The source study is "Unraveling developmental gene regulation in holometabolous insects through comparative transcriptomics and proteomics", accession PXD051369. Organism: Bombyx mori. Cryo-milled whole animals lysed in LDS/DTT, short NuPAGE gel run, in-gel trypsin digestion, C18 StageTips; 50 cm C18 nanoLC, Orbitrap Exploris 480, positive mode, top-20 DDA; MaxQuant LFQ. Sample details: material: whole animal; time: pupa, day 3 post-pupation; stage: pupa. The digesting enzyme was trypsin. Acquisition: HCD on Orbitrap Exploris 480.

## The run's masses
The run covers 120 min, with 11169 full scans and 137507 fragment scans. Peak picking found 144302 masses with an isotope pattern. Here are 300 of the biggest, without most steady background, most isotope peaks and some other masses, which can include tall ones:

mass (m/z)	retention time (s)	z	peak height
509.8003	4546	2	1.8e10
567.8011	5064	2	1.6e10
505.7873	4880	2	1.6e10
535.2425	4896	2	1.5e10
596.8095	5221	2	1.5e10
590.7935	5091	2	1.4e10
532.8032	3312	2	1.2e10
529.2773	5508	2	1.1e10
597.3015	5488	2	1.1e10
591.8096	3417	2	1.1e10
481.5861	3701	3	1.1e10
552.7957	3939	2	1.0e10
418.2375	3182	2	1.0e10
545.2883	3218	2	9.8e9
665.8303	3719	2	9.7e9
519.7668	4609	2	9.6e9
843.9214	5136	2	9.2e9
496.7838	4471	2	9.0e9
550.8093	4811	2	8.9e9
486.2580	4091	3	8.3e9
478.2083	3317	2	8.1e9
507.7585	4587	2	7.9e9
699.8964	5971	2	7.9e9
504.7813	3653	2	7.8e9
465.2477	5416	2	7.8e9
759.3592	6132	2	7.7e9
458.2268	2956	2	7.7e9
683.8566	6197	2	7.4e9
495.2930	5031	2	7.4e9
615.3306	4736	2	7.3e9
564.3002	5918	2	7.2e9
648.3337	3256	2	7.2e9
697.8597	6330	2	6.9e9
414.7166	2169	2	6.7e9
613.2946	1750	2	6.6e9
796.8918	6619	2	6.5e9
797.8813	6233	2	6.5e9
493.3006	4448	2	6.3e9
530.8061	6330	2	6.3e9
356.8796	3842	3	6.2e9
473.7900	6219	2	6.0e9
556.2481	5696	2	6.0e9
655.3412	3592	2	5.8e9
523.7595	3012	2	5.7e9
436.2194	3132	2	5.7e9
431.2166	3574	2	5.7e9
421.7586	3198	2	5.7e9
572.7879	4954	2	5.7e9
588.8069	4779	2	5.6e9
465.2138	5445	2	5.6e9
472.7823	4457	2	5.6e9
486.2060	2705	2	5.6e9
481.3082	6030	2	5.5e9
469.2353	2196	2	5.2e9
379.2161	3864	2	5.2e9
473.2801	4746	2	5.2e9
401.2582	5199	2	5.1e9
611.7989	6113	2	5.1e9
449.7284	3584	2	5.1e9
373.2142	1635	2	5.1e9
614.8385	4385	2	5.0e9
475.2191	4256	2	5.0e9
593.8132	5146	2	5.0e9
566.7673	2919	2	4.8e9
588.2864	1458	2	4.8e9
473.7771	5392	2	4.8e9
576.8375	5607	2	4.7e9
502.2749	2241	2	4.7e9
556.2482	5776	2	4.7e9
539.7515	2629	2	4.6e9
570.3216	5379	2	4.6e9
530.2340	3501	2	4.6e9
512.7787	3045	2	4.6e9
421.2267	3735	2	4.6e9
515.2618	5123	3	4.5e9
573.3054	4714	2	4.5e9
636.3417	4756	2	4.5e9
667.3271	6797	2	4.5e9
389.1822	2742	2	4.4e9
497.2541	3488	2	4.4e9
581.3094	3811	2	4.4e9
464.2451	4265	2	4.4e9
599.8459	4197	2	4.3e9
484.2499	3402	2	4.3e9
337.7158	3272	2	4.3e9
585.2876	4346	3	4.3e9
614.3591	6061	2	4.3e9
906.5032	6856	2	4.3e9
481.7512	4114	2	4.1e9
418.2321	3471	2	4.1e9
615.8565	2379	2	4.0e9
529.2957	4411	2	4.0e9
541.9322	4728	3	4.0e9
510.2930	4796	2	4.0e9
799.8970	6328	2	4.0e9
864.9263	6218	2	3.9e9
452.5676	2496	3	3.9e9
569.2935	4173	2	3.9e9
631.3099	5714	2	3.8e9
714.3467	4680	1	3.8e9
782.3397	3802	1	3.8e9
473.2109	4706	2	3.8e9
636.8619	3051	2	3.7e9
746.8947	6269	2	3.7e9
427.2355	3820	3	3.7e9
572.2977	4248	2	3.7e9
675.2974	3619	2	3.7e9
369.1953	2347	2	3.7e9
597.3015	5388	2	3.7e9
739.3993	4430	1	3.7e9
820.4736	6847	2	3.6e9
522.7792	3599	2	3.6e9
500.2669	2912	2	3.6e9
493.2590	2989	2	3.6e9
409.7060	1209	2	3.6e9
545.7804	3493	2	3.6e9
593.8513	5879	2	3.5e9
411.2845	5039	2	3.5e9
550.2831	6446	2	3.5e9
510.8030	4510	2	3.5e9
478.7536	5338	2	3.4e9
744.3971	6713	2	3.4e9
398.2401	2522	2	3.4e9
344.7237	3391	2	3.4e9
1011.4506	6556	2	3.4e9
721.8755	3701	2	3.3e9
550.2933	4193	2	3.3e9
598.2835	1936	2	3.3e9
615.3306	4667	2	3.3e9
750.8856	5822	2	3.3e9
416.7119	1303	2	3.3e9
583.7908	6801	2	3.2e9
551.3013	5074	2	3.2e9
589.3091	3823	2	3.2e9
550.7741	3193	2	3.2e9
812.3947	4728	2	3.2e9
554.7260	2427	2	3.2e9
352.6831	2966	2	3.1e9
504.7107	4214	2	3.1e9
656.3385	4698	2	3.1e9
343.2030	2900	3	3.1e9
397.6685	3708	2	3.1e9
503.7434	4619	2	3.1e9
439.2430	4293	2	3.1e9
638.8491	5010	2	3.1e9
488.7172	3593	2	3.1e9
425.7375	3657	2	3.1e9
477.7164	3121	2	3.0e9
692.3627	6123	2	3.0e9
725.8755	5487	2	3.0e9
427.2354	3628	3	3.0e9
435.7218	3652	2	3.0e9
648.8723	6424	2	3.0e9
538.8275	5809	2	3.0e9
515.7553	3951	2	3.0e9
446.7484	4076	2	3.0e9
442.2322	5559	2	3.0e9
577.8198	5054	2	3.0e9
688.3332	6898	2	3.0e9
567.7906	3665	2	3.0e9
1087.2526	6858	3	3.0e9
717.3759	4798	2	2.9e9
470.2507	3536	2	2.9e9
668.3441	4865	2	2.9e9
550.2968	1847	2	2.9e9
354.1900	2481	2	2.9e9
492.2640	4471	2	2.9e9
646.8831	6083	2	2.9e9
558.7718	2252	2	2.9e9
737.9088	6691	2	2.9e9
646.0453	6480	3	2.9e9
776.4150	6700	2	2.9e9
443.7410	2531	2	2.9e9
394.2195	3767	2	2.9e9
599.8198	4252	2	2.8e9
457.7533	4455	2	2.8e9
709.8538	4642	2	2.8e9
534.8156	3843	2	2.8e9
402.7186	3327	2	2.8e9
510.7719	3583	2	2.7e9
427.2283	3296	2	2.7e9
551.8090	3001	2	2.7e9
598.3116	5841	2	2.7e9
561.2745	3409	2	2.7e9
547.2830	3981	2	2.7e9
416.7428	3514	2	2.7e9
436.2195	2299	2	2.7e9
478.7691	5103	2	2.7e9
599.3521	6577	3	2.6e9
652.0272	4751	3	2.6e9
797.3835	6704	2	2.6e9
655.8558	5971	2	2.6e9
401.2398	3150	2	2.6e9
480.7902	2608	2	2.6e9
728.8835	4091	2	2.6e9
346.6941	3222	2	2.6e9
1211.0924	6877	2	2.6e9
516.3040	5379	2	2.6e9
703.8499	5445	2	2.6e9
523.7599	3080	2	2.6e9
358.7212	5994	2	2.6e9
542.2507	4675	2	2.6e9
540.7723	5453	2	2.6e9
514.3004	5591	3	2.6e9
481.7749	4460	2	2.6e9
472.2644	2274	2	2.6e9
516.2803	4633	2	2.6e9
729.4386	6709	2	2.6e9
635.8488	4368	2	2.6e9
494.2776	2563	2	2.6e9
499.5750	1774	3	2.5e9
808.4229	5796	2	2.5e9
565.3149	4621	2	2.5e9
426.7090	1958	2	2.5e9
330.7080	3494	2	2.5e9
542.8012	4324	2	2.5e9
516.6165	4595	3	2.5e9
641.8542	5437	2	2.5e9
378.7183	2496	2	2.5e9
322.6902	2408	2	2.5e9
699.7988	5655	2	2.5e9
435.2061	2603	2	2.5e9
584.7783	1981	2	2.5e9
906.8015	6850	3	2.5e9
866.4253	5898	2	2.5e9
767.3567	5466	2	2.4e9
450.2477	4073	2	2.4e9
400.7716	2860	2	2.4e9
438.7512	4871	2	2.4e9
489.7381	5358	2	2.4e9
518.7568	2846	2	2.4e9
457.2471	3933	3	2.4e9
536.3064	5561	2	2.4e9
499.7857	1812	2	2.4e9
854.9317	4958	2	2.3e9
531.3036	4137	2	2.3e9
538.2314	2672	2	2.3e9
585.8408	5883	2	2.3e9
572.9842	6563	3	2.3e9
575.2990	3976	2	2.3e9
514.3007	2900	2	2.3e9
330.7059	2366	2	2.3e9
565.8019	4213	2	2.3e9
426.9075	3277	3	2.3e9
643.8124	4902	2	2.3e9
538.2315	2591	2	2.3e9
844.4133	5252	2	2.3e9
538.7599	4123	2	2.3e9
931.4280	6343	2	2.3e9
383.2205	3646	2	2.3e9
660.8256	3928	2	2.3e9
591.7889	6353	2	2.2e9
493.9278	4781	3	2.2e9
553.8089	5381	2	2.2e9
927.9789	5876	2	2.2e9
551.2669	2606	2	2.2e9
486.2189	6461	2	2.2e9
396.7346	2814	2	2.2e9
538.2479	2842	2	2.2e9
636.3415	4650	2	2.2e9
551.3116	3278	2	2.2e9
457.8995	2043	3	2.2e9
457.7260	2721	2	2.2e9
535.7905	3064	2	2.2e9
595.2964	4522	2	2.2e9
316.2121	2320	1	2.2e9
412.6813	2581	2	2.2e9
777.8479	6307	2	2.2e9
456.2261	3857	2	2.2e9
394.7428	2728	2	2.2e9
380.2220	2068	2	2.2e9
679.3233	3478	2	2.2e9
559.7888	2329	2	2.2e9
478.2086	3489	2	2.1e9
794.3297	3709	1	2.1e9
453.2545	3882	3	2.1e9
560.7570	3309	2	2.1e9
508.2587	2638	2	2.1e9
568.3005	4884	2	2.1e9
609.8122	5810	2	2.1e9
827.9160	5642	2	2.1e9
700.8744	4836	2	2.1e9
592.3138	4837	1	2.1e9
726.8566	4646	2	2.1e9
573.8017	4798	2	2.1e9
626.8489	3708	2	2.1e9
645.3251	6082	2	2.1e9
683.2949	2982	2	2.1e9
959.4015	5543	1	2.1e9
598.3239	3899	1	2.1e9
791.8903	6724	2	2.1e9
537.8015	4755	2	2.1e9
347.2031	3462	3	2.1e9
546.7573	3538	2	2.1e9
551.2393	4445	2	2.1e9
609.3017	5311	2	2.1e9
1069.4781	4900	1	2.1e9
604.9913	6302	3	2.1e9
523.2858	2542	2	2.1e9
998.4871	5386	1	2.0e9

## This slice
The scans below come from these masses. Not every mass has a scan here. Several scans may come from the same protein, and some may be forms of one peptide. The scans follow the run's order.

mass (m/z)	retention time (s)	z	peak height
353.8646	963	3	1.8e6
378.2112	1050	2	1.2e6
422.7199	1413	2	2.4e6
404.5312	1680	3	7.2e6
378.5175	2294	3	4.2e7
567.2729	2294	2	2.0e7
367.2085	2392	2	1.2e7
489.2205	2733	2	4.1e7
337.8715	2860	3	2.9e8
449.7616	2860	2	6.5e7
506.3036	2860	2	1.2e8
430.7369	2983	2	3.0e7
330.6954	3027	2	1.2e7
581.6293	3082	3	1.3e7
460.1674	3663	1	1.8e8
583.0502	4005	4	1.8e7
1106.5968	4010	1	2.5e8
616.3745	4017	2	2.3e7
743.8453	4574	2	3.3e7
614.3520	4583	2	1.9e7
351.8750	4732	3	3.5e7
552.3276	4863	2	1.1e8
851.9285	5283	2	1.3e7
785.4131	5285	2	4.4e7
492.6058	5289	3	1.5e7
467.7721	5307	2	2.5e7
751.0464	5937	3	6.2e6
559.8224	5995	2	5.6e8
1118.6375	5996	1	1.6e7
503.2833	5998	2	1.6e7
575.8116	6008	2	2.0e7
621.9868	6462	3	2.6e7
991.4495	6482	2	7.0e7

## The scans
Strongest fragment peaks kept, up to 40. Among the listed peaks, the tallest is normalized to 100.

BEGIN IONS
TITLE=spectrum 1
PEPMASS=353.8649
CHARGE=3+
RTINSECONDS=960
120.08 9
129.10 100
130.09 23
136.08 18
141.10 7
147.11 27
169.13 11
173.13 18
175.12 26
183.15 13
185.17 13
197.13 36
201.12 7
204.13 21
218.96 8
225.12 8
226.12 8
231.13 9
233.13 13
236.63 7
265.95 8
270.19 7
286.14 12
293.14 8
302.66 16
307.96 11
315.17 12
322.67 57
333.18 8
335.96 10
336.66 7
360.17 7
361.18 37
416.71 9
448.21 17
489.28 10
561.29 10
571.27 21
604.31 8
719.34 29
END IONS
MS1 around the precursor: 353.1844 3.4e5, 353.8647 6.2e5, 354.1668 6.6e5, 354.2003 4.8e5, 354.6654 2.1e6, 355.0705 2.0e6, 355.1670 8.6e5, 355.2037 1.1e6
Explained peaks:
175.12 y1
361.18 y3
489.28 y4
604.31 y5
302.66 y5++
719.34 y6
360.17 y6++
416.71 y7++
236.63 y4-NH3++
315.17 int KGE
Candidate: KVIDDKGER (confidence 99%)
Protein: Heat shock protein hsp23.7 (Hsp23.7, Q5R1P4)

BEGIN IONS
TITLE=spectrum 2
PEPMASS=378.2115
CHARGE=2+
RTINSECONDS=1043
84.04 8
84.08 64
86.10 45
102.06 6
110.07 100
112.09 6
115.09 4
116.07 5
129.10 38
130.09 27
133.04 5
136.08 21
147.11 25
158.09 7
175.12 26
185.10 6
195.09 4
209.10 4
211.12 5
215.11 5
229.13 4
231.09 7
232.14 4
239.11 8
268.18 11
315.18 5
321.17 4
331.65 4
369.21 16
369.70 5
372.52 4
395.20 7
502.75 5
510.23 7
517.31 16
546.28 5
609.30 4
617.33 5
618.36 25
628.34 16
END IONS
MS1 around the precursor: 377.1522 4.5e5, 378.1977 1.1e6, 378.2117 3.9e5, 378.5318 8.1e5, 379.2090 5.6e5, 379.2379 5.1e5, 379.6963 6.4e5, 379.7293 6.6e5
Explained peaks:
175.12 y1
517.31 y5
618.36 y6
239.11 b2
158.09 y1-NH3
229.13 y2-NH3
211.12 a2
369.21 precursor-H2O++
369.70 precursor-NH3++
86.10 immonium L/I
110.07 immonium H
112.09 immonium R-NH3
Candidate: HTASLAR (confidence 50%)
Protein: Heat shock protein hsp23.7 (Hsp23.7, Q5R1P4), if the peptide is right

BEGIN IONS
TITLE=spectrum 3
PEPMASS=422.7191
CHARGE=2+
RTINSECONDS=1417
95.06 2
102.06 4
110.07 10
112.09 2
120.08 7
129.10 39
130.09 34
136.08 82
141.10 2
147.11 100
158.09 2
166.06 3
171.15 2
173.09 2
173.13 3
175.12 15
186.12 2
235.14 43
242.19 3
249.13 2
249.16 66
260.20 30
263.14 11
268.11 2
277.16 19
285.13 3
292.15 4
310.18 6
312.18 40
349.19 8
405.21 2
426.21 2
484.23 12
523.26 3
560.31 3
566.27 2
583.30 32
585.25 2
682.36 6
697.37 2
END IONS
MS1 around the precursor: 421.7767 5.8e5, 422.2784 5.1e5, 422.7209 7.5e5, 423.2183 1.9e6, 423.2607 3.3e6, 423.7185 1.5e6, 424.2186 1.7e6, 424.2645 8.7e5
Explained peaks:
147.11 y1
260.20 y2
560.31 y5
697.37 y6
349.19 y6++
285.13 b2
585.25 b5
129.10 y1-H2O
130.09 y1-NH3
242.19 y2-H2O
102.06 immonium E
110.07 immonium H
120.08 immonium F
Candidate: FHENGIK (confidence 95%)
Protein: Uncharacterized protein (101735573, A0A8R1WKW4)

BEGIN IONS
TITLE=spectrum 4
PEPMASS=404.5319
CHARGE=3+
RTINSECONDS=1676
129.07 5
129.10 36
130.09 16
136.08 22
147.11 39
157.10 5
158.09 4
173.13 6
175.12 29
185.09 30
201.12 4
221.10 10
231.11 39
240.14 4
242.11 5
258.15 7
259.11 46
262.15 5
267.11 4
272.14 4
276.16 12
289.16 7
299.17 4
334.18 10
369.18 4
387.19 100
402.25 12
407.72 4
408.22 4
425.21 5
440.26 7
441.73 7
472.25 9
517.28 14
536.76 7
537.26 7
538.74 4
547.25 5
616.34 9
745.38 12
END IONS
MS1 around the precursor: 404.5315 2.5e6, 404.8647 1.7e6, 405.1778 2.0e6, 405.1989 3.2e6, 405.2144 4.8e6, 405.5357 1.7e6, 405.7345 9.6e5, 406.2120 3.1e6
Explained peaks:
175.12 y1
289.16 y2
402.25 y3
517.28 y4
616.34 y5
745.38 y6
441.73 y7++
158.09 y1-NH3
272.14 y2-NH3
547.25 y9-NH3++
Candidate: TNNHEVDLNR (confidence 99%)
Protein: Peptidase M14 domain-containing protein (101740426, A0A8R2R947)

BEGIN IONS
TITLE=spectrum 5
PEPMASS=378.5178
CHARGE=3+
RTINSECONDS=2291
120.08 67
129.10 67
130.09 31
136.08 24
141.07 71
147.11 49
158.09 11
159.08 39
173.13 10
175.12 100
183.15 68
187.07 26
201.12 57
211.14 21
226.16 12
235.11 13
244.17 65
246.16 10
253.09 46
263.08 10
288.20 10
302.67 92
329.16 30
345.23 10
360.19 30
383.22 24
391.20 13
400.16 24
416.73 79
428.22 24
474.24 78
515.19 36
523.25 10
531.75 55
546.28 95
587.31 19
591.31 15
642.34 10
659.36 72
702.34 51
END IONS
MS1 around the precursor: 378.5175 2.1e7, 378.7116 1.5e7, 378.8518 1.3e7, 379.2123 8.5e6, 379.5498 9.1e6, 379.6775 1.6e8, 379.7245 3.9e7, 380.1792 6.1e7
Explained peaks:
175.12 y1
302.67 y4++
360.19 y5++
416.73 y6++
474.24 y7++
531.75 y8++
187.07 b2
158.09 y1-NH3
587.31 y4-NH3
702.34 y5-NH3
523.25 y8-NH3++
159.08 a2
Candidate: ADDIDC(+57.02)LRR (confidence 99%)
Protein: Uncharacterized protein (101735573, A0A8R1WKW4)
Looks chimeric with: RGDVITVTDR (3+), giving b3 329.16, y3 391.20, b4 428.22, y5 591.31

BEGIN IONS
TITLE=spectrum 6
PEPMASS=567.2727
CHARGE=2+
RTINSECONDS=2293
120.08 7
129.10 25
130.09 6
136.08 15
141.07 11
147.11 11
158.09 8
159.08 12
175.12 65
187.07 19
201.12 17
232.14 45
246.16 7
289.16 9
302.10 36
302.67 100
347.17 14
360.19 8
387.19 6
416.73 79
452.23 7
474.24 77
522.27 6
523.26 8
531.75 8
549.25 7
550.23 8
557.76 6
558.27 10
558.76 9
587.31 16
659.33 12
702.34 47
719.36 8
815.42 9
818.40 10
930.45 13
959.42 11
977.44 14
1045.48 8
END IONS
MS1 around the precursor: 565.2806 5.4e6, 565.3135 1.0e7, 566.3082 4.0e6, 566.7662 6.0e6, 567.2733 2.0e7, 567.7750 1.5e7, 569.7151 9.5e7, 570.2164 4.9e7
The same neutral mass as scan 5, in a different charge state and at about the same time. Shared peaks include scan 5's b2, y1, y4++, y5++, y6++, y7++ and y8++.
Explained peaks:
175.12 y1
302.67 y4++
719.36 y5
360.19 y5++
416.73 y6++
474.24 y7++
531.75 y8++
187.07 b2
302.10 b3
959.42 b8
158.09 y1-NH3
587.31 y4-NH3
702.34 y5-NH3
815.42 y6-NH3
930.45 y7-NH3
1045.48 y8-NH3
159.08 a2
558.76 precursor-NH3++
Candidate: ADDIDC(+57.02)LRR (confidence 99%)
Protein: Uncharacterized protein (101735573, A0A8R1WKW4)

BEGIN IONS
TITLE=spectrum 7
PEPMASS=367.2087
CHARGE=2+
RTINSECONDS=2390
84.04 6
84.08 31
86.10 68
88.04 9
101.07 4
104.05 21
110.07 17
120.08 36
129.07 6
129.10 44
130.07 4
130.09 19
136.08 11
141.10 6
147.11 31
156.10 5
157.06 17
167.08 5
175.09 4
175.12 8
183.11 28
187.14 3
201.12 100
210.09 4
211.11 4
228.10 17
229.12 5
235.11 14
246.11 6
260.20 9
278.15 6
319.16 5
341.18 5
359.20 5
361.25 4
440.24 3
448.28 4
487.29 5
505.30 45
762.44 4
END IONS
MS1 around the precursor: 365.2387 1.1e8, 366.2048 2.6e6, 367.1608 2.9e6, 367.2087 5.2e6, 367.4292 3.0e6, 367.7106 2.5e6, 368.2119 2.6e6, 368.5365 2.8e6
Explained peaks:
147.11 y1
260.20 y2
361.25 y3
448.28 y4
505.30 y5
229.12 b2
129.10 y1-H2O
130.09 y1-NH3
487.29 y5-H2O
211.11 b2-H2O
88.04 a1
201.12 a2
228.10 int GST-H2O
246.11 int GST
359.20 int LGST
84.08 immonium K-NH3
86.10 immonium L/I
Candidate: DLGSTIK (confidence 90%)
Protein: Heat shock protein hsp23.7 (Hsp23.7, Q5R1P4)

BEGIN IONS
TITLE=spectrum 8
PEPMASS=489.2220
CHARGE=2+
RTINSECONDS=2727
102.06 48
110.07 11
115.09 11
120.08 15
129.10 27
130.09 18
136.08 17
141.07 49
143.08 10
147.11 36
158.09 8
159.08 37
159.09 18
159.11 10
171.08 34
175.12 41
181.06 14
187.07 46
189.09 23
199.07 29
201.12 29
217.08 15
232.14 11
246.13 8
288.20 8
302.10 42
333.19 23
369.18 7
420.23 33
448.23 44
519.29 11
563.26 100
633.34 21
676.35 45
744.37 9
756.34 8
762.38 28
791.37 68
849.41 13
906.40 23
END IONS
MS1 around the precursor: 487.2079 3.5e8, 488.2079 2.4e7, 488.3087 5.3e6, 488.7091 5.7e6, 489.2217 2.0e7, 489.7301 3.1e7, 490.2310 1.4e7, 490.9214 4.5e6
Relative to scan 6, this peptide measures about 156.10 Da lighter. The peaks in common include that scan's b2, b3 and y1. Moved by the same mass: scan 6's y5 to 563.26 (y4 here).
Explained peaks:
175.12 y1
288.20 y2
448.23 y3
563.26 y4
676.35 y5
791.37 y6
906.40 y7
187.07 b2
302.10 b3
158.09 y1-NH3
159.08 a2
Candidate: ADDIDC(+57.02)LR (confidence 99%)
Protein: Uncharacterized protein (101735573, A0A8R1WKW4)

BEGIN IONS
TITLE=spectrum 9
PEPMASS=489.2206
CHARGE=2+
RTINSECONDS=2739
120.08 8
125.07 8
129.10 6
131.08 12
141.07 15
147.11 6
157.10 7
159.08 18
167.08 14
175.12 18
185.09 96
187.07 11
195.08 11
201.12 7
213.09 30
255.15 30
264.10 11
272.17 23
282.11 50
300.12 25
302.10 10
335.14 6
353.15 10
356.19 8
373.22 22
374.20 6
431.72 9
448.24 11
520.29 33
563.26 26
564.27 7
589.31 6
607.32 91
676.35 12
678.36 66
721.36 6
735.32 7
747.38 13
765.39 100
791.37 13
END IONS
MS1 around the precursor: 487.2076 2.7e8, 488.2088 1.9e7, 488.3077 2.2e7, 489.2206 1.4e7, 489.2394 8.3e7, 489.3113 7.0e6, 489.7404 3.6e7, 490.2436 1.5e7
The same precursor as scan 8 and at about the same time. The peaks in common include scan 8's b2, b3, y1, y3, y4, y5 and y6.
Explained peaks:
175.12 y1
448.24 y3
563.26 y4
676.35 y5
791.37 y6
187.07 b2
302.10 b3
159.08 a2
Candidate: ADDIDC(+57.02)LR (confidence 90%)
Protein: Uncharacterized protein (101735573, A0A8R1WKW4)
Looks chimeric with: DPSASFTPR (2+), giving b2 213.09, y2 272.17, b3 300.12, y3 373.22, y4 520.29, y5 607.32, y6 678.36, y7 765.39

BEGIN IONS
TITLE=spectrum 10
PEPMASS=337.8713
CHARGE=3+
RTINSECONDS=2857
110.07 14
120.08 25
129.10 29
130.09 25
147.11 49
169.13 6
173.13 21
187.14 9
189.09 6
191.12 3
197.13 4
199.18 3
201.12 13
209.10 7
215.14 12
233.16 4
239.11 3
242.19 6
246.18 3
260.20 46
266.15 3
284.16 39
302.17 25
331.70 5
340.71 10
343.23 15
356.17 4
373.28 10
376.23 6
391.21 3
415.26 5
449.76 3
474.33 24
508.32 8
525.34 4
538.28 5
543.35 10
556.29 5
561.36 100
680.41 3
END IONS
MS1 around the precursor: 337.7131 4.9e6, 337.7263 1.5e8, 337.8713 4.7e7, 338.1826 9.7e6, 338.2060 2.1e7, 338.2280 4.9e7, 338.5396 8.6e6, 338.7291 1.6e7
Explained peaks:
147.11 y1
246.18 y2
343.23 y3
543.35 y5
680.41 y6
340.71 y6++
376.23 y7++
449.76 y8++
129.10 y1-H2O
130.09 y1-NH3
525.34 y5-H2O
331.70 y6-H2O++
233.16 a2
356.17 int FAH
110.07 immonium H
120.08 immonium F
Candidate: LFAHTVPVK (confidence 99%)
Protein: Uncharacterized protein (101735573, A0A8R1WKW4)

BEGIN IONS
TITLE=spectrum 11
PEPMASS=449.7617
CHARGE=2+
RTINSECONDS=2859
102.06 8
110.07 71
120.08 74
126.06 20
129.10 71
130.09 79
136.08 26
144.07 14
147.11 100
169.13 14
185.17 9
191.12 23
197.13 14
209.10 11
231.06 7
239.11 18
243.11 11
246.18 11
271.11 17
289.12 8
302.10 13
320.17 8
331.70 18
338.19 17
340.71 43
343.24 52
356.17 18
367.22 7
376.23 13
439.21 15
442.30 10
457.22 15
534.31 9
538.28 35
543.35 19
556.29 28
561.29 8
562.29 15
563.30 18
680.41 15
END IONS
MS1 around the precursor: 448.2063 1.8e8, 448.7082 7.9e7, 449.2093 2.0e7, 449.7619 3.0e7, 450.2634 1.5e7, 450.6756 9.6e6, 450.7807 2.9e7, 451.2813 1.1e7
Relative to scan 10, the neutral mass is about 113.08 Da lighter. The two peak together, so the shorter may have broken off the longer in the ion source. Shared peaks include that scan's y1, y2, y3, y5, y6, y6++ and y7++.
Explained peaks:
147.11 y1
246.18 y2
343.24 y3
442.30 y4
543.35 y5
680.41 y6
340.71 y6++
376.23 y7++
356.17 b3
457.22 b4
556.29 b5
129.10 y1-H2O
130.09 y1-NH3
331.70 y6-H2O++
367.22 y7-H2O++
439.21 b4-H2O
538.28 b5-H2O
191.12 a2
169.13 int VP-CO
197.13 int VP
209.10 int AH
239.11 int HT
320.17 int HTV-H2O
338.19 int HTV
110.07 immonium H
120.08 immonium F
Candidate: FAHTVPVK (confidence 99%)
Protein: Uncharacterized protein (101735573, A0A8R1WKW4)

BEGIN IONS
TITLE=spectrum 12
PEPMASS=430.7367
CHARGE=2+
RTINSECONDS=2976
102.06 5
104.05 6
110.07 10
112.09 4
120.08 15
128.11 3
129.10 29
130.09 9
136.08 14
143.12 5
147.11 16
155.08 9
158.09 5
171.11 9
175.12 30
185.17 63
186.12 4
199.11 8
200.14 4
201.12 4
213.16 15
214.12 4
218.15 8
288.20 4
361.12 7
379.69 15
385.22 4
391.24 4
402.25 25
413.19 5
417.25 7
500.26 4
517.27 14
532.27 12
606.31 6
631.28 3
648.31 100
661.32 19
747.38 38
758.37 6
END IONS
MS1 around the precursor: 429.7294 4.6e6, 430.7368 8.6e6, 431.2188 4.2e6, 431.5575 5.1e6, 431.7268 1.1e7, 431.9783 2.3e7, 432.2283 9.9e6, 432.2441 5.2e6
Explained peaks:
175.12 y1
288.20 y2
402.25 y3
517.27 y4
648.31 y5
747.38 y6
213.16 b2
158.09 y1-NH3
385.22 y3-NH3
631.28 y5-NH3
185.17 a2
361.12 int MDN
104.05 immonium M
112.09 immonium R-NH3
Candidate: IVMDNIR (confidence 98%)
Protein: Uncharacterized protein (101735573, A0A8R1WKW4)

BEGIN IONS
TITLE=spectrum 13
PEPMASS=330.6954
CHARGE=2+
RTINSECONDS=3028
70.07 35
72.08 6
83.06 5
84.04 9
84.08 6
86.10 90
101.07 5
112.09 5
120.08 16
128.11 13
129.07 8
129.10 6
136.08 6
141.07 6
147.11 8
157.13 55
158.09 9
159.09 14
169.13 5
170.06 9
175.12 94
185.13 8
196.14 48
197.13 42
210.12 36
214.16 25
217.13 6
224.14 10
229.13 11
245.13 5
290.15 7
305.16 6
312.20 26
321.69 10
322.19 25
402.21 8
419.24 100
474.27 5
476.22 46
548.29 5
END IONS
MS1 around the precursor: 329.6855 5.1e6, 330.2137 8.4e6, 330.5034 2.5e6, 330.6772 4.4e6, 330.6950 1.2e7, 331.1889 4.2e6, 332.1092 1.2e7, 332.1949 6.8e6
Explained peaks: -
Candidate: unassigned

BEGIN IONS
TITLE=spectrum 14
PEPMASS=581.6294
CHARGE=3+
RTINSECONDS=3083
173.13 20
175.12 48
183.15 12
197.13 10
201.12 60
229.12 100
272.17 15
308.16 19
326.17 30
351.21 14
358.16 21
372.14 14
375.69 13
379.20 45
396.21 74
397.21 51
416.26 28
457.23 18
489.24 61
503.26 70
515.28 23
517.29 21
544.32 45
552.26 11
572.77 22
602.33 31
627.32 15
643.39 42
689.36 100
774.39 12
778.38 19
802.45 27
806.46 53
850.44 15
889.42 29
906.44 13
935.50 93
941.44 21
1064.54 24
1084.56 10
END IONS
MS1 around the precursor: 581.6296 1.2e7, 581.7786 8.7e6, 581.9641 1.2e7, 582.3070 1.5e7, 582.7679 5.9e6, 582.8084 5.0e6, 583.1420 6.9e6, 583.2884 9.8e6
Explained peaks:
175.12 y1
489.24 y4
602.33 y5
689.36 y6
802.45 y7
308.16 b5++
778.38 b6
941.44 b7
Candidate: KKDNEYYISLGQER (confidence 99%)
Protein: Uncharacterized protein (101735573, A0A8R1WKW4)

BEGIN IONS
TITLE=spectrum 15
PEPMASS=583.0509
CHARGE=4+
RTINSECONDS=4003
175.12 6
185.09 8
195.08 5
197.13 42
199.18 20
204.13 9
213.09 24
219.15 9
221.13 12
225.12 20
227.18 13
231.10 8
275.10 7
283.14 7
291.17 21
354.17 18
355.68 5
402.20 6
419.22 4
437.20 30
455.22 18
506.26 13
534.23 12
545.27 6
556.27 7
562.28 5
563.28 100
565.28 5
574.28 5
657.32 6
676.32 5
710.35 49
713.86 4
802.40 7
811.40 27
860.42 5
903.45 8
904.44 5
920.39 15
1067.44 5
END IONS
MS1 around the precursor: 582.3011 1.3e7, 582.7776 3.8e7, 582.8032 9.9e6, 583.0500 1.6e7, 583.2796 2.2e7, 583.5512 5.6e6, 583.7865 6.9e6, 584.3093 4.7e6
Explained peaks:
175.12 y1
802.40 y7
903.45 y8
657.32 y12++
713.86 y13++
227.18 b2
562.28 y10-H2O++
199.18 a2
Candidate: LLTPGQYEITATHTGHFQASR at M+1 (confidence 90%)
Protein: Peptidase M14 domain-containing protein (101740426, A0A8R2R947)

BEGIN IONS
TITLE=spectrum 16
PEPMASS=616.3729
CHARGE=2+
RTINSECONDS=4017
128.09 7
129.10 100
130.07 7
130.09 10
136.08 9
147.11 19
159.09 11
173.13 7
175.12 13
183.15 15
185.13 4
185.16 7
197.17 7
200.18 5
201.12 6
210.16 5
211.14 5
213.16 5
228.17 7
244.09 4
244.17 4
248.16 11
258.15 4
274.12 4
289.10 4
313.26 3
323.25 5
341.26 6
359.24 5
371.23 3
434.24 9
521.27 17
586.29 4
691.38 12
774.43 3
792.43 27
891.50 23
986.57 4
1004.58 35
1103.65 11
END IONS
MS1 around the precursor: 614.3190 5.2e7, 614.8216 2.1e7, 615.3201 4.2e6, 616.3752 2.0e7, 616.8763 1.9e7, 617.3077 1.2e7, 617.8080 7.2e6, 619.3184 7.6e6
Explained peaks:
147.11 y1
248.16 y2
434.24 y3
521.27 y4
691.38 y6
792.43 y7
891.50 y8
1004.58 y9
1103.65 y10
228.17 b2
341.26 b3
129.10 y1-H2O
130.09 y1-NH3
986.57 y9-H2O
210.16 b2-H2O
211.14 b2-NH3
323.25 b3-H2O
200.18 a2
313.26 a3
173.13 int VT-CO
185.16 int VI-CO
201.12 int VT
213.16 int VI
258.15 int VTG
274.12 int SW
371.23 int IVTG
159.09 immonium W
Candidate: KVIVTGISWTK (confidence 99%)
Protein: Uncharacterized protein (101735573, A0A8R1WKW4)

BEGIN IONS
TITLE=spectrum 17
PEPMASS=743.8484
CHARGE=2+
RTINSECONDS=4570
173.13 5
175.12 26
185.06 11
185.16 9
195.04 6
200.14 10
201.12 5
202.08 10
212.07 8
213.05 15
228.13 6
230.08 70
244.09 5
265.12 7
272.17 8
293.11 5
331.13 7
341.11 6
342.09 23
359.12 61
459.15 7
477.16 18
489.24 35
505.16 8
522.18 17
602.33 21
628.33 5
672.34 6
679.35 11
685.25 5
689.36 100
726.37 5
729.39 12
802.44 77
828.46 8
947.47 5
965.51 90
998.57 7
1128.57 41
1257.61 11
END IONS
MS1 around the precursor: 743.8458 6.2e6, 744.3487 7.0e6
Against scan 14, the neutral mass is about 256.18 Da lighter. Recurring here: that scan's y1, y4, y5, y6 and y7. Moved by the same mass: scan 14's b6 to 522.18 (b4 here), b7 to 685.25 (b5 here).
Explained peaks:
175.12 y1
489.24 y4
602.33 y5
689.36 y6
802.44 y7
965.51 y8
1128.57 y9
1257.61 y10
230.08 b2
359.12 b3
522.18 b4
685.25 b5
212.07 b2-H2O
213.05 b2-NH3
341.11 b3-H2O
342.09 b3-NH3
505.16 b4-NH3
202.08 a2
331.13 a3
173.13 int IS-CO
201.12 int IS
244.09 int NE
265.12 int EY-CO
293.11 int EY
Candidate: DNEYYISLGQER (confidence 99%)
Protein: Uncharacterized protein (101735573, A0A8R1WKW4)

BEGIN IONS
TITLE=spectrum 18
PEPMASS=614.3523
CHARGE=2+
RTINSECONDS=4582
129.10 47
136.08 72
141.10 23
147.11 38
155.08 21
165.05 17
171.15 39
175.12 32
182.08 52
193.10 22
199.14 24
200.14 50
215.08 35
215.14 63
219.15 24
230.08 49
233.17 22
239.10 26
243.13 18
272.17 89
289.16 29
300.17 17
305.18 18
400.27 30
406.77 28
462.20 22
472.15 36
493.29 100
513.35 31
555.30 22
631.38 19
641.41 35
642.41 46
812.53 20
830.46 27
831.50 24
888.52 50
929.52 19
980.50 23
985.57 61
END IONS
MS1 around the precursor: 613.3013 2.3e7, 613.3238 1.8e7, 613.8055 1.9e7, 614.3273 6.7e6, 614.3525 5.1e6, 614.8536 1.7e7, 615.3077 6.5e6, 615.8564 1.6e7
Explained peaks:
147.11 y1
305.18 y3
631.38 y6
831.50 y8
888.52 y9
985.57 y10
493.29 y10++
243.13 b2
129.10 y1-H2O
200.14 y2-H2O
215.14 a2
Candidate: IEPGSLNVLSAK (confidence 99%)
Protein: Chloride channel protein (101737845, A0A8R1WES6)

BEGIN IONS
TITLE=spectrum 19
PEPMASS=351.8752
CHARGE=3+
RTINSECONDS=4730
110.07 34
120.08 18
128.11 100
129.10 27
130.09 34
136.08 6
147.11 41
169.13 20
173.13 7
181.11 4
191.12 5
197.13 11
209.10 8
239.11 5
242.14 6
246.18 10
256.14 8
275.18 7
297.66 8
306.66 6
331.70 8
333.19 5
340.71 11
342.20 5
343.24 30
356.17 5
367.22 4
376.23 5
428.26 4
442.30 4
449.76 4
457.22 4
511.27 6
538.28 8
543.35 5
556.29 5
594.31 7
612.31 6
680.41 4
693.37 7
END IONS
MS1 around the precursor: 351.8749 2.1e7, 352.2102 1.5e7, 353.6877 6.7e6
Compared with scan 10, this peptide measures about 42.01 Da heavier. The peaks in common include scan 10's y1, y2, y3, y5, y6, y6++, y7++ and y8++.
Explained peaks:
147.11 y1
246.18 y2
343.24 y3
442.30 y4
543.35 y5
680.41 y6
340.71 y6++
376.23 y7++
449.76 y8++
511.27 b4
256.14 b4++
612.31 b5
306.66 b5++
129.10 y1-H2O
130.09 y1-NH3
331.70 y6-H2O++
367.22 y7-H2O++
594.31 b5-H2O
297.66 b5-H2O++
693.37 b6-H2O
128.11 a1
275.18 a2
169.13 int VP-CO
181.11 int AH-CO
197.13 int VP
209.10 int AH
239.11 int HT
457.22 int FAHT
110.07 immonium H
120.08 immonium F
Candidate: (+42.01)-LFAHTVPVK (confidence 90%)
Protein: Uncharacterized protein (101735573, A0A8R1WKW4)

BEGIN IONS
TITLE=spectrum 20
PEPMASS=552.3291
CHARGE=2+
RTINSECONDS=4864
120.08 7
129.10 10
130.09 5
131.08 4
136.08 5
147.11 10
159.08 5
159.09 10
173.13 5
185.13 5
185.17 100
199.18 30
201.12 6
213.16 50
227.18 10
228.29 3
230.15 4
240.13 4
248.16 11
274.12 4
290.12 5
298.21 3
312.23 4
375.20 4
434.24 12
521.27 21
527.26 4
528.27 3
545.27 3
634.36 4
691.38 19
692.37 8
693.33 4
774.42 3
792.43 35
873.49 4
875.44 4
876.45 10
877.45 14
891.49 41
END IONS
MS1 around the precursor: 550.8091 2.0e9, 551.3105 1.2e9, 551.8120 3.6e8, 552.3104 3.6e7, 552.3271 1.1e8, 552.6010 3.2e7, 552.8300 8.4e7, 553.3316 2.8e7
Relative to scan 16, this peptide measures about 128.09 Da lighter. Shared peaks include that scan's y1, y2, y3, y4, y6, y7 and y8.
Explained peaks:
147.11 y1
248.16 y2
434.24 y3
521.27 y4
634.36 y5
691.38 y6
792.43 y7
891.49 y8
213.16 b2
312.23 b3
129.10 y1-H2O
130.09 y1-NH3
230.15 y2-H2O
774.42 y7-H2O
873.49 y8-H2O
185.17 a2
131.08 int TG-CO
159.08 int TG
173.13 int VT-CO
201.12 int VT
274.12 int SW
159.09 immonium W
Candidate: VIVTGISWTK (confidence 99%)
Protein: Uncharacterized protein (101735573, A0A8R1WKW4)

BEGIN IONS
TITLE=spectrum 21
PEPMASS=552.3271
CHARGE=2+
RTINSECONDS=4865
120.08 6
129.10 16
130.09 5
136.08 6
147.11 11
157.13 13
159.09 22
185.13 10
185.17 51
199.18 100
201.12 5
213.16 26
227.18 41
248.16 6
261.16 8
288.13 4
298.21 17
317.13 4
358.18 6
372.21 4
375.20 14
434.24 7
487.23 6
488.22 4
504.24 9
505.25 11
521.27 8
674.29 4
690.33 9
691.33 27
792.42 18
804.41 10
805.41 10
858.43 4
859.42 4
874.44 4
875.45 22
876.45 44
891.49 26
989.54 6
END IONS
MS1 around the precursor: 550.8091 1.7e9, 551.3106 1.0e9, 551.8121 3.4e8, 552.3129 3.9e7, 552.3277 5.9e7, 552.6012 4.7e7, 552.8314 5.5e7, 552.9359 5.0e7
Same precursor as scan 20 and at about the same time. Shared peaks include that scan's b2, y1, y2, y3, y4, y7 and y8.
Explained peaks:
147.11 y1
248.16 y2
434.24 y3
521.27 y4
792.42 y7
891.49 y8
213.16 b2
129.10 y1-H2O
130.09 y1-NH3
504.24 y4-NH3
185.17 a2
159.09 immonium W
Candidate: VIVTGISWTK (confidence 99%)
Protein: Uncharacterized protein (101735573, A0A8R1WKW4)
Looks chimeric with: LIALWENNK (2+), giving b2 227.18, y2 261.16, b3 298.21, y3 375.20, y5 690.33, y7 874.44

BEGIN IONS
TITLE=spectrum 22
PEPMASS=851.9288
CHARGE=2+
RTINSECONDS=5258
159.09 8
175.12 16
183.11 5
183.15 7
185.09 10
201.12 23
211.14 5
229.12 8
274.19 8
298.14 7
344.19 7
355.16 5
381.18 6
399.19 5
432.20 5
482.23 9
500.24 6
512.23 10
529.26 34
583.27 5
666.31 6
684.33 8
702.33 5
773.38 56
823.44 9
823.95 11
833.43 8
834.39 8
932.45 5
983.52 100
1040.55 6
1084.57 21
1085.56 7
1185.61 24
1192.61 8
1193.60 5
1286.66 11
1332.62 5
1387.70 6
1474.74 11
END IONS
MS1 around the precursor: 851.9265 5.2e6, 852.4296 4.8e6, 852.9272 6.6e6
Explained peaks:
175.12 y1
432.20 y3
529.26 y4
773.38 y6
983.52 y8
1084.57 y9
1185.61 y10
1286.66 y11
1387.70 y12
1474.74 y13
229.12 b2
512.23 y4-NH3
298.14 b3-H2O
399.19 b4-H2O
500.24 b5-H2O
702.33 b7-H2O
201.12 a2
183.15 int PI-CO
211.14 int PI
Candidate: EVSTTTTPIPFPPC(+57.02)R (confidence 99%)
Protein: Uncharacterized protein (101735573, A0A8R1WKW4)

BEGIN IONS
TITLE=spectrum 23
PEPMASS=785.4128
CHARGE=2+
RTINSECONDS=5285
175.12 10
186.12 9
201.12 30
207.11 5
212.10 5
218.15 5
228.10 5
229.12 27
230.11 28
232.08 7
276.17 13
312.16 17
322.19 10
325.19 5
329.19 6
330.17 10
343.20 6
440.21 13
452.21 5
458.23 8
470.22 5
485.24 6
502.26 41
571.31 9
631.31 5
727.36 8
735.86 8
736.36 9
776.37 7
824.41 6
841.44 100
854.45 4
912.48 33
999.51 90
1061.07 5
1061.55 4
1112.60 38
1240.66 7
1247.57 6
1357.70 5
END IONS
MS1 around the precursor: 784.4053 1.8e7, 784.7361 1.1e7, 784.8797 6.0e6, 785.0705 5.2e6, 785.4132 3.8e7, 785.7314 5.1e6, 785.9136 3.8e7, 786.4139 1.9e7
Explained peaks:
175.12 y1
276.17 y2
502.26 y4
631.31 y5
841.44 y7
912.48 y8
999.51 y9
1112.60 y10
1240.66 y11
229.12 b2
330.17 b3
458.23 b4
571.31 b5
485.24 y4-NH3
727.36 y6-NH3
312.16 b3-H2O
440.21 b4-H2O
201.12 a2
212.10 int TQ-H2O
230.11 int TQ
325.19 int LTQ-H2O
343.20 int LTQ
Candidate: DLTQLSAPLEPETR (confidence 99%)
Protein: Peptidase M14 domain-containing protein (101740426, A0A8R2R947)

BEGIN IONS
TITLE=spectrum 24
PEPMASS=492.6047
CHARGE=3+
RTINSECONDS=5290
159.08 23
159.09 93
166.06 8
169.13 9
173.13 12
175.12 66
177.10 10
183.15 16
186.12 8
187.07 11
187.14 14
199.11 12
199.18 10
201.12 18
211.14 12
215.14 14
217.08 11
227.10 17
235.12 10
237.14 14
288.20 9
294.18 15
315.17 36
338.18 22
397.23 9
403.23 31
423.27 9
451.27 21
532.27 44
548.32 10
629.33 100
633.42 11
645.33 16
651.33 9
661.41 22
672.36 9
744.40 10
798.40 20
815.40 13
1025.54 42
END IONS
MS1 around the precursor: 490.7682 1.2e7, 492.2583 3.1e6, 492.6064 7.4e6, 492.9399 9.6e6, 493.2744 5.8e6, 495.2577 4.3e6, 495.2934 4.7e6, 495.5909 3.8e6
Explained peaks:
175.12 y1
403.23 y3
532.27 y4
629.33 y5
315.17 y5++
815.40 y6
1025.54 y8
215.14 b2
451.27 b4
548.32 b5
661.41 b6
187.14 a2
423.27 a4
173.13 int TV-CO
183.15 int PL-CO
199.11 int PE-CO
201.12 int TV
211.14 int PL
227.10 int PE
235.12 int HP
237.14 int VH
338.18 int TVH
397.23 int PLW
159.09 immonium W
Candidate: LTVHPLWPEIDR (confidence 99%)
Protein: Collagen type IV alpha-3-binding protein (A0A8R2AII4)

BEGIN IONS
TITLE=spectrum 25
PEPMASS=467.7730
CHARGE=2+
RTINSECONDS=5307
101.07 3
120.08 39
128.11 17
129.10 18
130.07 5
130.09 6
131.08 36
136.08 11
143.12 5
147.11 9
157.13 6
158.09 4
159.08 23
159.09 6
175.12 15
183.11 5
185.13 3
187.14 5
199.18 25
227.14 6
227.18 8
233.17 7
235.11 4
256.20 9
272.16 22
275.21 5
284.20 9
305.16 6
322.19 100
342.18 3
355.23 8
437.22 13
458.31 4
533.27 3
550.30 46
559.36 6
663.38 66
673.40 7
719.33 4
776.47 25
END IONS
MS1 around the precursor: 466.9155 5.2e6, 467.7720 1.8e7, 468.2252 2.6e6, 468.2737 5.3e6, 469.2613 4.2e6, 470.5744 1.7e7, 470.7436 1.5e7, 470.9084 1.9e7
Explained peaks:
175.12 y1
322.19 y2
437.22 y3
550.30 y4
663.38 y5
776.47 y6
159.08 b2
272.16 b3
158.09 y1-NH3
305.16 y2-NH3
533.27 y4-NH3
131.08 a2
157.13 int AI-CO
185.13 int AI
199.18 int II-CO
227.18 int II
120.08 immonium F
Candidate: SAIILDFR (confidence 99%)
Protein: Peptidase M14 domain-containing protein (101740426, A0A8R2R947)

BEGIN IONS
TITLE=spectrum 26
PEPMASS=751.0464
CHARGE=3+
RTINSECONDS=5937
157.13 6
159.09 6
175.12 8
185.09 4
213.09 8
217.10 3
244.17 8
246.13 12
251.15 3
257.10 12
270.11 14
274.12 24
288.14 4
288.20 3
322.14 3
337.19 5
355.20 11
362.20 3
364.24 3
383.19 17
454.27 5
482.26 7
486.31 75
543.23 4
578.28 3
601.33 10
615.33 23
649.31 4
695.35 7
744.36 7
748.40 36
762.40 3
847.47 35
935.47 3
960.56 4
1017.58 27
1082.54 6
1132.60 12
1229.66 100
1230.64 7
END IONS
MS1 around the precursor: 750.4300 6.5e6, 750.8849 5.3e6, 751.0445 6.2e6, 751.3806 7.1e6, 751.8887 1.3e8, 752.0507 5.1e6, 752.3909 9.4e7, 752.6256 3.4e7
Explained peaks:
362.20 y4
578.28 y6
649.31 y7
762.40 y8
251.15 b2
364.24 b3
159.09 immonium W
Candidate: IHLLPSMNPDGWQLATDTGGK (confidence 90%)
Protein: Peptidase M14 domain-containing protein (101740426, A0A8R2R947)
Looks chimeric with: LC(+57.02)PDGLVFDPTIR (2+), giving y1 175.12, b2 274.12, y2 288.20, y4 486.31, b5 543.23, y5 601.33, y6 748.40, y7 847.47, y8 960.56, y9 1017.58, y10 1132.60, y11 1229.66

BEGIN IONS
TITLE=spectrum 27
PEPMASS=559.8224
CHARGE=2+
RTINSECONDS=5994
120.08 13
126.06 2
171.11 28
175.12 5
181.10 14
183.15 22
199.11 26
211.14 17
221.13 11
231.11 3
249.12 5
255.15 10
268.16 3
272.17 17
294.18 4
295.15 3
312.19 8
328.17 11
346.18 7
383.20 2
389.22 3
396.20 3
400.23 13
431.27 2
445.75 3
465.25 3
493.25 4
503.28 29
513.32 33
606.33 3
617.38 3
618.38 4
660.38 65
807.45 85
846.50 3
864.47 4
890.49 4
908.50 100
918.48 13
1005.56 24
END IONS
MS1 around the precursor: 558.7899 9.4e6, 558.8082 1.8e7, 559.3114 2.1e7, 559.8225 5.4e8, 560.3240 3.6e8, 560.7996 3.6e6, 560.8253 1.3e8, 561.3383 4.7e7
Explained peaks:
175.12 y1
272.17 y2
400.23 y3
513.32 y4
660.38 y5
807.45 y6
908.50 y7
1005.56 y8
503.28 y8++
211.14 b2
312.19 b3
606.33 b5
255.15 y2-NH3
383.20 y3-NH3
890.49 y7-H2O
445.75 y7-H2O++
294.18 b3-H2O
183.15 a2
171.11 int PT-CO
181.10 int PT-H2O
199.11 int PT
221.13 int TF-CO
231.11 int TF-H2O
249.12 int TF
295.15 int FF
328.17 int PTF-H2O
346.18 int PTF
389.22 int FLQ
396.20 int TFF
493.25 int PTFF
120.08 immonium F
Candidate: LPTFFLQPR (confidence 99%)
Protein: Uncharacterized protein (101735573, A0A8R1WKW4)

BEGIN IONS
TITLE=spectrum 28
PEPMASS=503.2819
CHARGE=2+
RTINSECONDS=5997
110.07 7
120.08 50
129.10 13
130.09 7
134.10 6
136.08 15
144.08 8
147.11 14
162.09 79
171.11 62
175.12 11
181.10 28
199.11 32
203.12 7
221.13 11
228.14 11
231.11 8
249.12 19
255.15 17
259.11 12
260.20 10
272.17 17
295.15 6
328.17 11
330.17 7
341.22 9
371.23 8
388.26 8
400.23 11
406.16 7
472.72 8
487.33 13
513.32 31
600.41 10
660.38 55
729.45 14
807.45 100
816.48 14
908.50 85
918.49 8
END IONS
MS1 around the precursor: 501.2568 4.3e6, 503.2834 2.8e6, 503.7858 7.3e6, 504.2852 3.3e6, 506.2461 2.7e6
Against scan 27, this peptide measures about 113.08 Da lighter. The peaks in common include that scan's y1, y2, y3, y4, y5, y6 and y7. Moved by the same mass: scan 27's b3 to 199.11 (b2 here).
Explained peaks:
175.12 y1
272.17 y2
400.23 y3
513.32 y4
660.38 y5
807.45 y6
908.50 y7
199.11 b2
255.15 y2-NH3
181.10 b2-H2O
328.17 b3-H2O
171.11 a2
221.13 int TF-CO
231.11 int TF-H2O
249.12 int TF
295.15 int FF
120.08 immonium F
Candidate: PTFFLQPR (confidence 99%)
Protein: Uncharacterized protein (101735573, A0A8R1WKW4)

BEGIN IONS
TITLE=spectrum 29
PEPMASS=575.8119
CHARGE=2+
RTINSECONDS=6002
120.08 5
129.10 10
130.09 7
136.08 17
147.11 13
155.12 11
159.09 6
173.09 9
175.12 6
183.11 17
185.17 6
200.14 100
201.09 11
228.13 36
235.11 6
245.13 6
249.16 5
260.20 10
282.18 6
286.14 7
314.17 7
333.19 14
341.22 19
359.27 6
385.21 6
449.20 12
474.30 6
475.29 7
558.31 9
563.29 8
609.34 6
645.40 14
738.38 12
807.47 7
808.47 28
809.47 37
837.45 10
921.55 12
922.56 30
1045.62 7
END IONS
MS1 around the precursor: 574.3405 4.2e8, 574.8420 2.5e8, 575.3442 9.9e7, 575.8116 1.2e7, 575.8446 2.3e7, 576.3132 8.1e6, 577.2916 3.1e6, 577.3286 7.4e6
Explained peaks:
147.11 y1
333.19 y2
609.34 y4
738.38 y5
837.45 y6
201.09 b2
314.17 b3
129.10 y1-H2O
130.09 y1-NH3
173.09 a2
136.08 immonium Y
159.09 immonium W
Candidate: EALVEYLWK (confidence 99%)
Protein: Peptidase M14 domain-containing protein (101740426, A0A8R2R947)

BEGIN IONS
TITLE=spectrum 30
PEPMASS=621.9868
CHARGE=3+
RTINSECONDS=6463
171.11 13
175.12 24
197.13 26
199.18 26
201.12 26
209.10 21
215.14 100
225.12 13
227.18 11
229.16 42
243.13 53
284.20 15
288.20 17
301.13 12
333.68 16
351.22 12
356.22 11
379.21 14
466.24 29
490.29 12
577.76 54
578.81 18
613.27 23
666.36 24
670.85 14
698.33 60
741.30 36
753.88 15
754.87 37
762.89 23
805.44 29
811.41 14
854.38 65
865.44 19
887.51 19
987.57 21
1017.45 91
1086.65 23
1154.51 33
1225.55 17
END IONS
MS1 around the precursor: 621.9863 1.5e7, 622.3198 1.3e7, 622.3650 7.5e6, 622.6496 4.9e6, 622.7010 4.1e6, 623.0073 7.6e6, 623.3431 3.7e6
Explained peaks:
175.12 y1
466.24 y3
741.30 y5
854.38 y6
1017.45 y7
1154.51 y8
577.76 y8++
1225.55 y9
613.27 y9++
698.33 y11++
754.87 y12++
811.41 y13++
243.13 b2
356.22 b3
225.12 b2-H2O
215.14 a2
171.11 int LG
199.18 int LL-CO
209.10 int AH
227.18 int LL
284.20 int LLG
301.13 int HY
379.21 int GLAH
Candidate: ELLLGLAHYLC(+57.02)DQYR (confidence 99%)
Protein: Peptidase M14 domain-containing protein (101740426, A0A8R2R947)

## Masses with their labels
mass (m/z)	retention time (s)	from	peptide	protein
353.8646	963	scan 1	KVIDDKGER	Hsp23.7
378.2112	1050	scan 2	HTASLAR (only a guess)	Hsp23.7, if the peptide is right
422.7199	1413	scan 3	FHENGIK	Uncharacterized protein (A0A8R1WKW4)
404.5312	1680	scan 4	TNNHEVDLNR	Peptidase M14 domain-containing protein (A0A8R2R947)
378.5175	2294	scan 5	ADDIDC(+57.02)LRR	Uncharacterized protein (A0A8R1WKW4)
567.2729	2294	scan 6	ADDIDC(+57.02)LRR	Uncharacterized protein (A0A8R1WKW4)
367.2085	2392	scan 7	DLGSTIK	Hsp23.7
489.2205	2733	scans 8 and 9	ADDIDC(+57.02)LR	Uncharacterized protein (A0A8R1WKW4)
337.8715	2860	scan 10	LFAHTVPVK	Uncharacterized protein (A0A8R1WKW4)
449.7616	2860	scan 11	FAHTVPVK	Uncharacterized protein (A0A8R1WKW4)
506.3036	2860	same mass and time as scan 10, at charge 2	LFAHTVPVK	Uncharacterized protein (A0A8R1WKW4)
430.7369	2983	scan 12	IVMDNIR	Uncharacterized protein (A0A8R1WKW4)
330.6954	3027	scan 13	unassigned	-
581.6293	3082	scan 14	KKDNEYYISLGQER	Uncharacterized protein (A0A8R1WKW4)
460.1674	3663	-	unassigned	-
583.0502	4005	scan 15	LLTPGQYEITATHTGHFQASR at M+1	Peptidase M14 domain-containing protein (A0A8R2R947)
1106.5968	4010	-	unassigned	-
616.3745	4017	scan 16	KVIVTGISWTK	Uncharacterized protein (A0A8R1WKW4)
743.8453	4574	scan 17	DNEYYISLGQER	Uncharacterized protein (A0A8R1WKW4)
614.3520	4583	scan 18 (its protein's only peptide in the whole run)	IEPGSLNVLSAK	Chloride channel protein (A0A8R1WES6) (rests on one peptide)
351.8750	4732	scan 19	(+42.01)-LFAHTVPVK	Uncharacterized protein (A0A8R1WKW4)
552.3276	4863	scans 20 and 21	VIVTGISWTK	Uncharacterized protein (A0A8R1WKW4)
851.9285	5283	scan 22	EVSTTTTPIPFPPC(+57.02)R	Uncharacterized protein (A0A8R1WKW4)
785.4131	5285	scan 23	DLTQLSAPLEPETR	Peptidase M14 domain-containing protein (A0A8R2R947)
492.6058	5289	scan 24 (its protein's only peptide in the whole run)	LTVHPLWPEIDR	Collagen type IV alpha-3-binding protein (A0A8R2AII4) (rests on one peptide)
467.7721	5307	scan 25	SAIILDFR	Peptidase M14 domain-containing protein (A0A8R2R947)
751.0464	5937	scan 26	IHLLPSMNPDGWQLATDTGGK	Peptidase M14 domain-containing protein (A0A8R2R947)
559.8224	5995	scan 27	LPTFFLQPR	Uncharacterized protein (A0A8R1WKW4)
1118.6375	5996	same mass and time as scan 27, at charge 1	LPTFFLQPR	Uncharacterized protein (A0A8R1WKW4)
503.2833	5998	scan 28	PTFFLQPR	Uncharacterized protein (A0A8R1WKW4)
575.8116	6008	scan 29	EALVEYLWK	Peptidase M14 domain-containing protein (A0A8R2R947)
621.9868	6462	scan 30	ELLLGLAHYLC(+57.02)DQYR	Peptidase M14 domain-containing protein (A0A8R2R947)
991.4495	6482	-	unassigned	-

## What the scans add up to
- Scans 1 and 7: 2 peptides of Heat shock protein hsp23.7 (Hsp23.7, Q5R1P4). These scans cover residues 78-84 and 165-173 of its 209 residues. Scan 2 may belong here too.
- Scans 3, 5, 6, 8, 9, 10, 11, 12, 14, 16, 17, 19, 20, 21, 22, 27 and 28: 13 peptides of Uncharacterized protein (101735573, A0A8R1WKW4). These scans cover residues 30-53, 95-105, 111-117, 167-180, 188-196 and 229-244 of its 250 residues.
- Scans 4, 15, 23, 25, 26, 29 and 30: 7 peptides of Peptidase M14 domain-containing protein (101740426, A0A8R2R947). These scans cover residues 93-107, 122-142, 149-158, 184-197, 336-344, 393-413 and 423-430 of its 483 residues.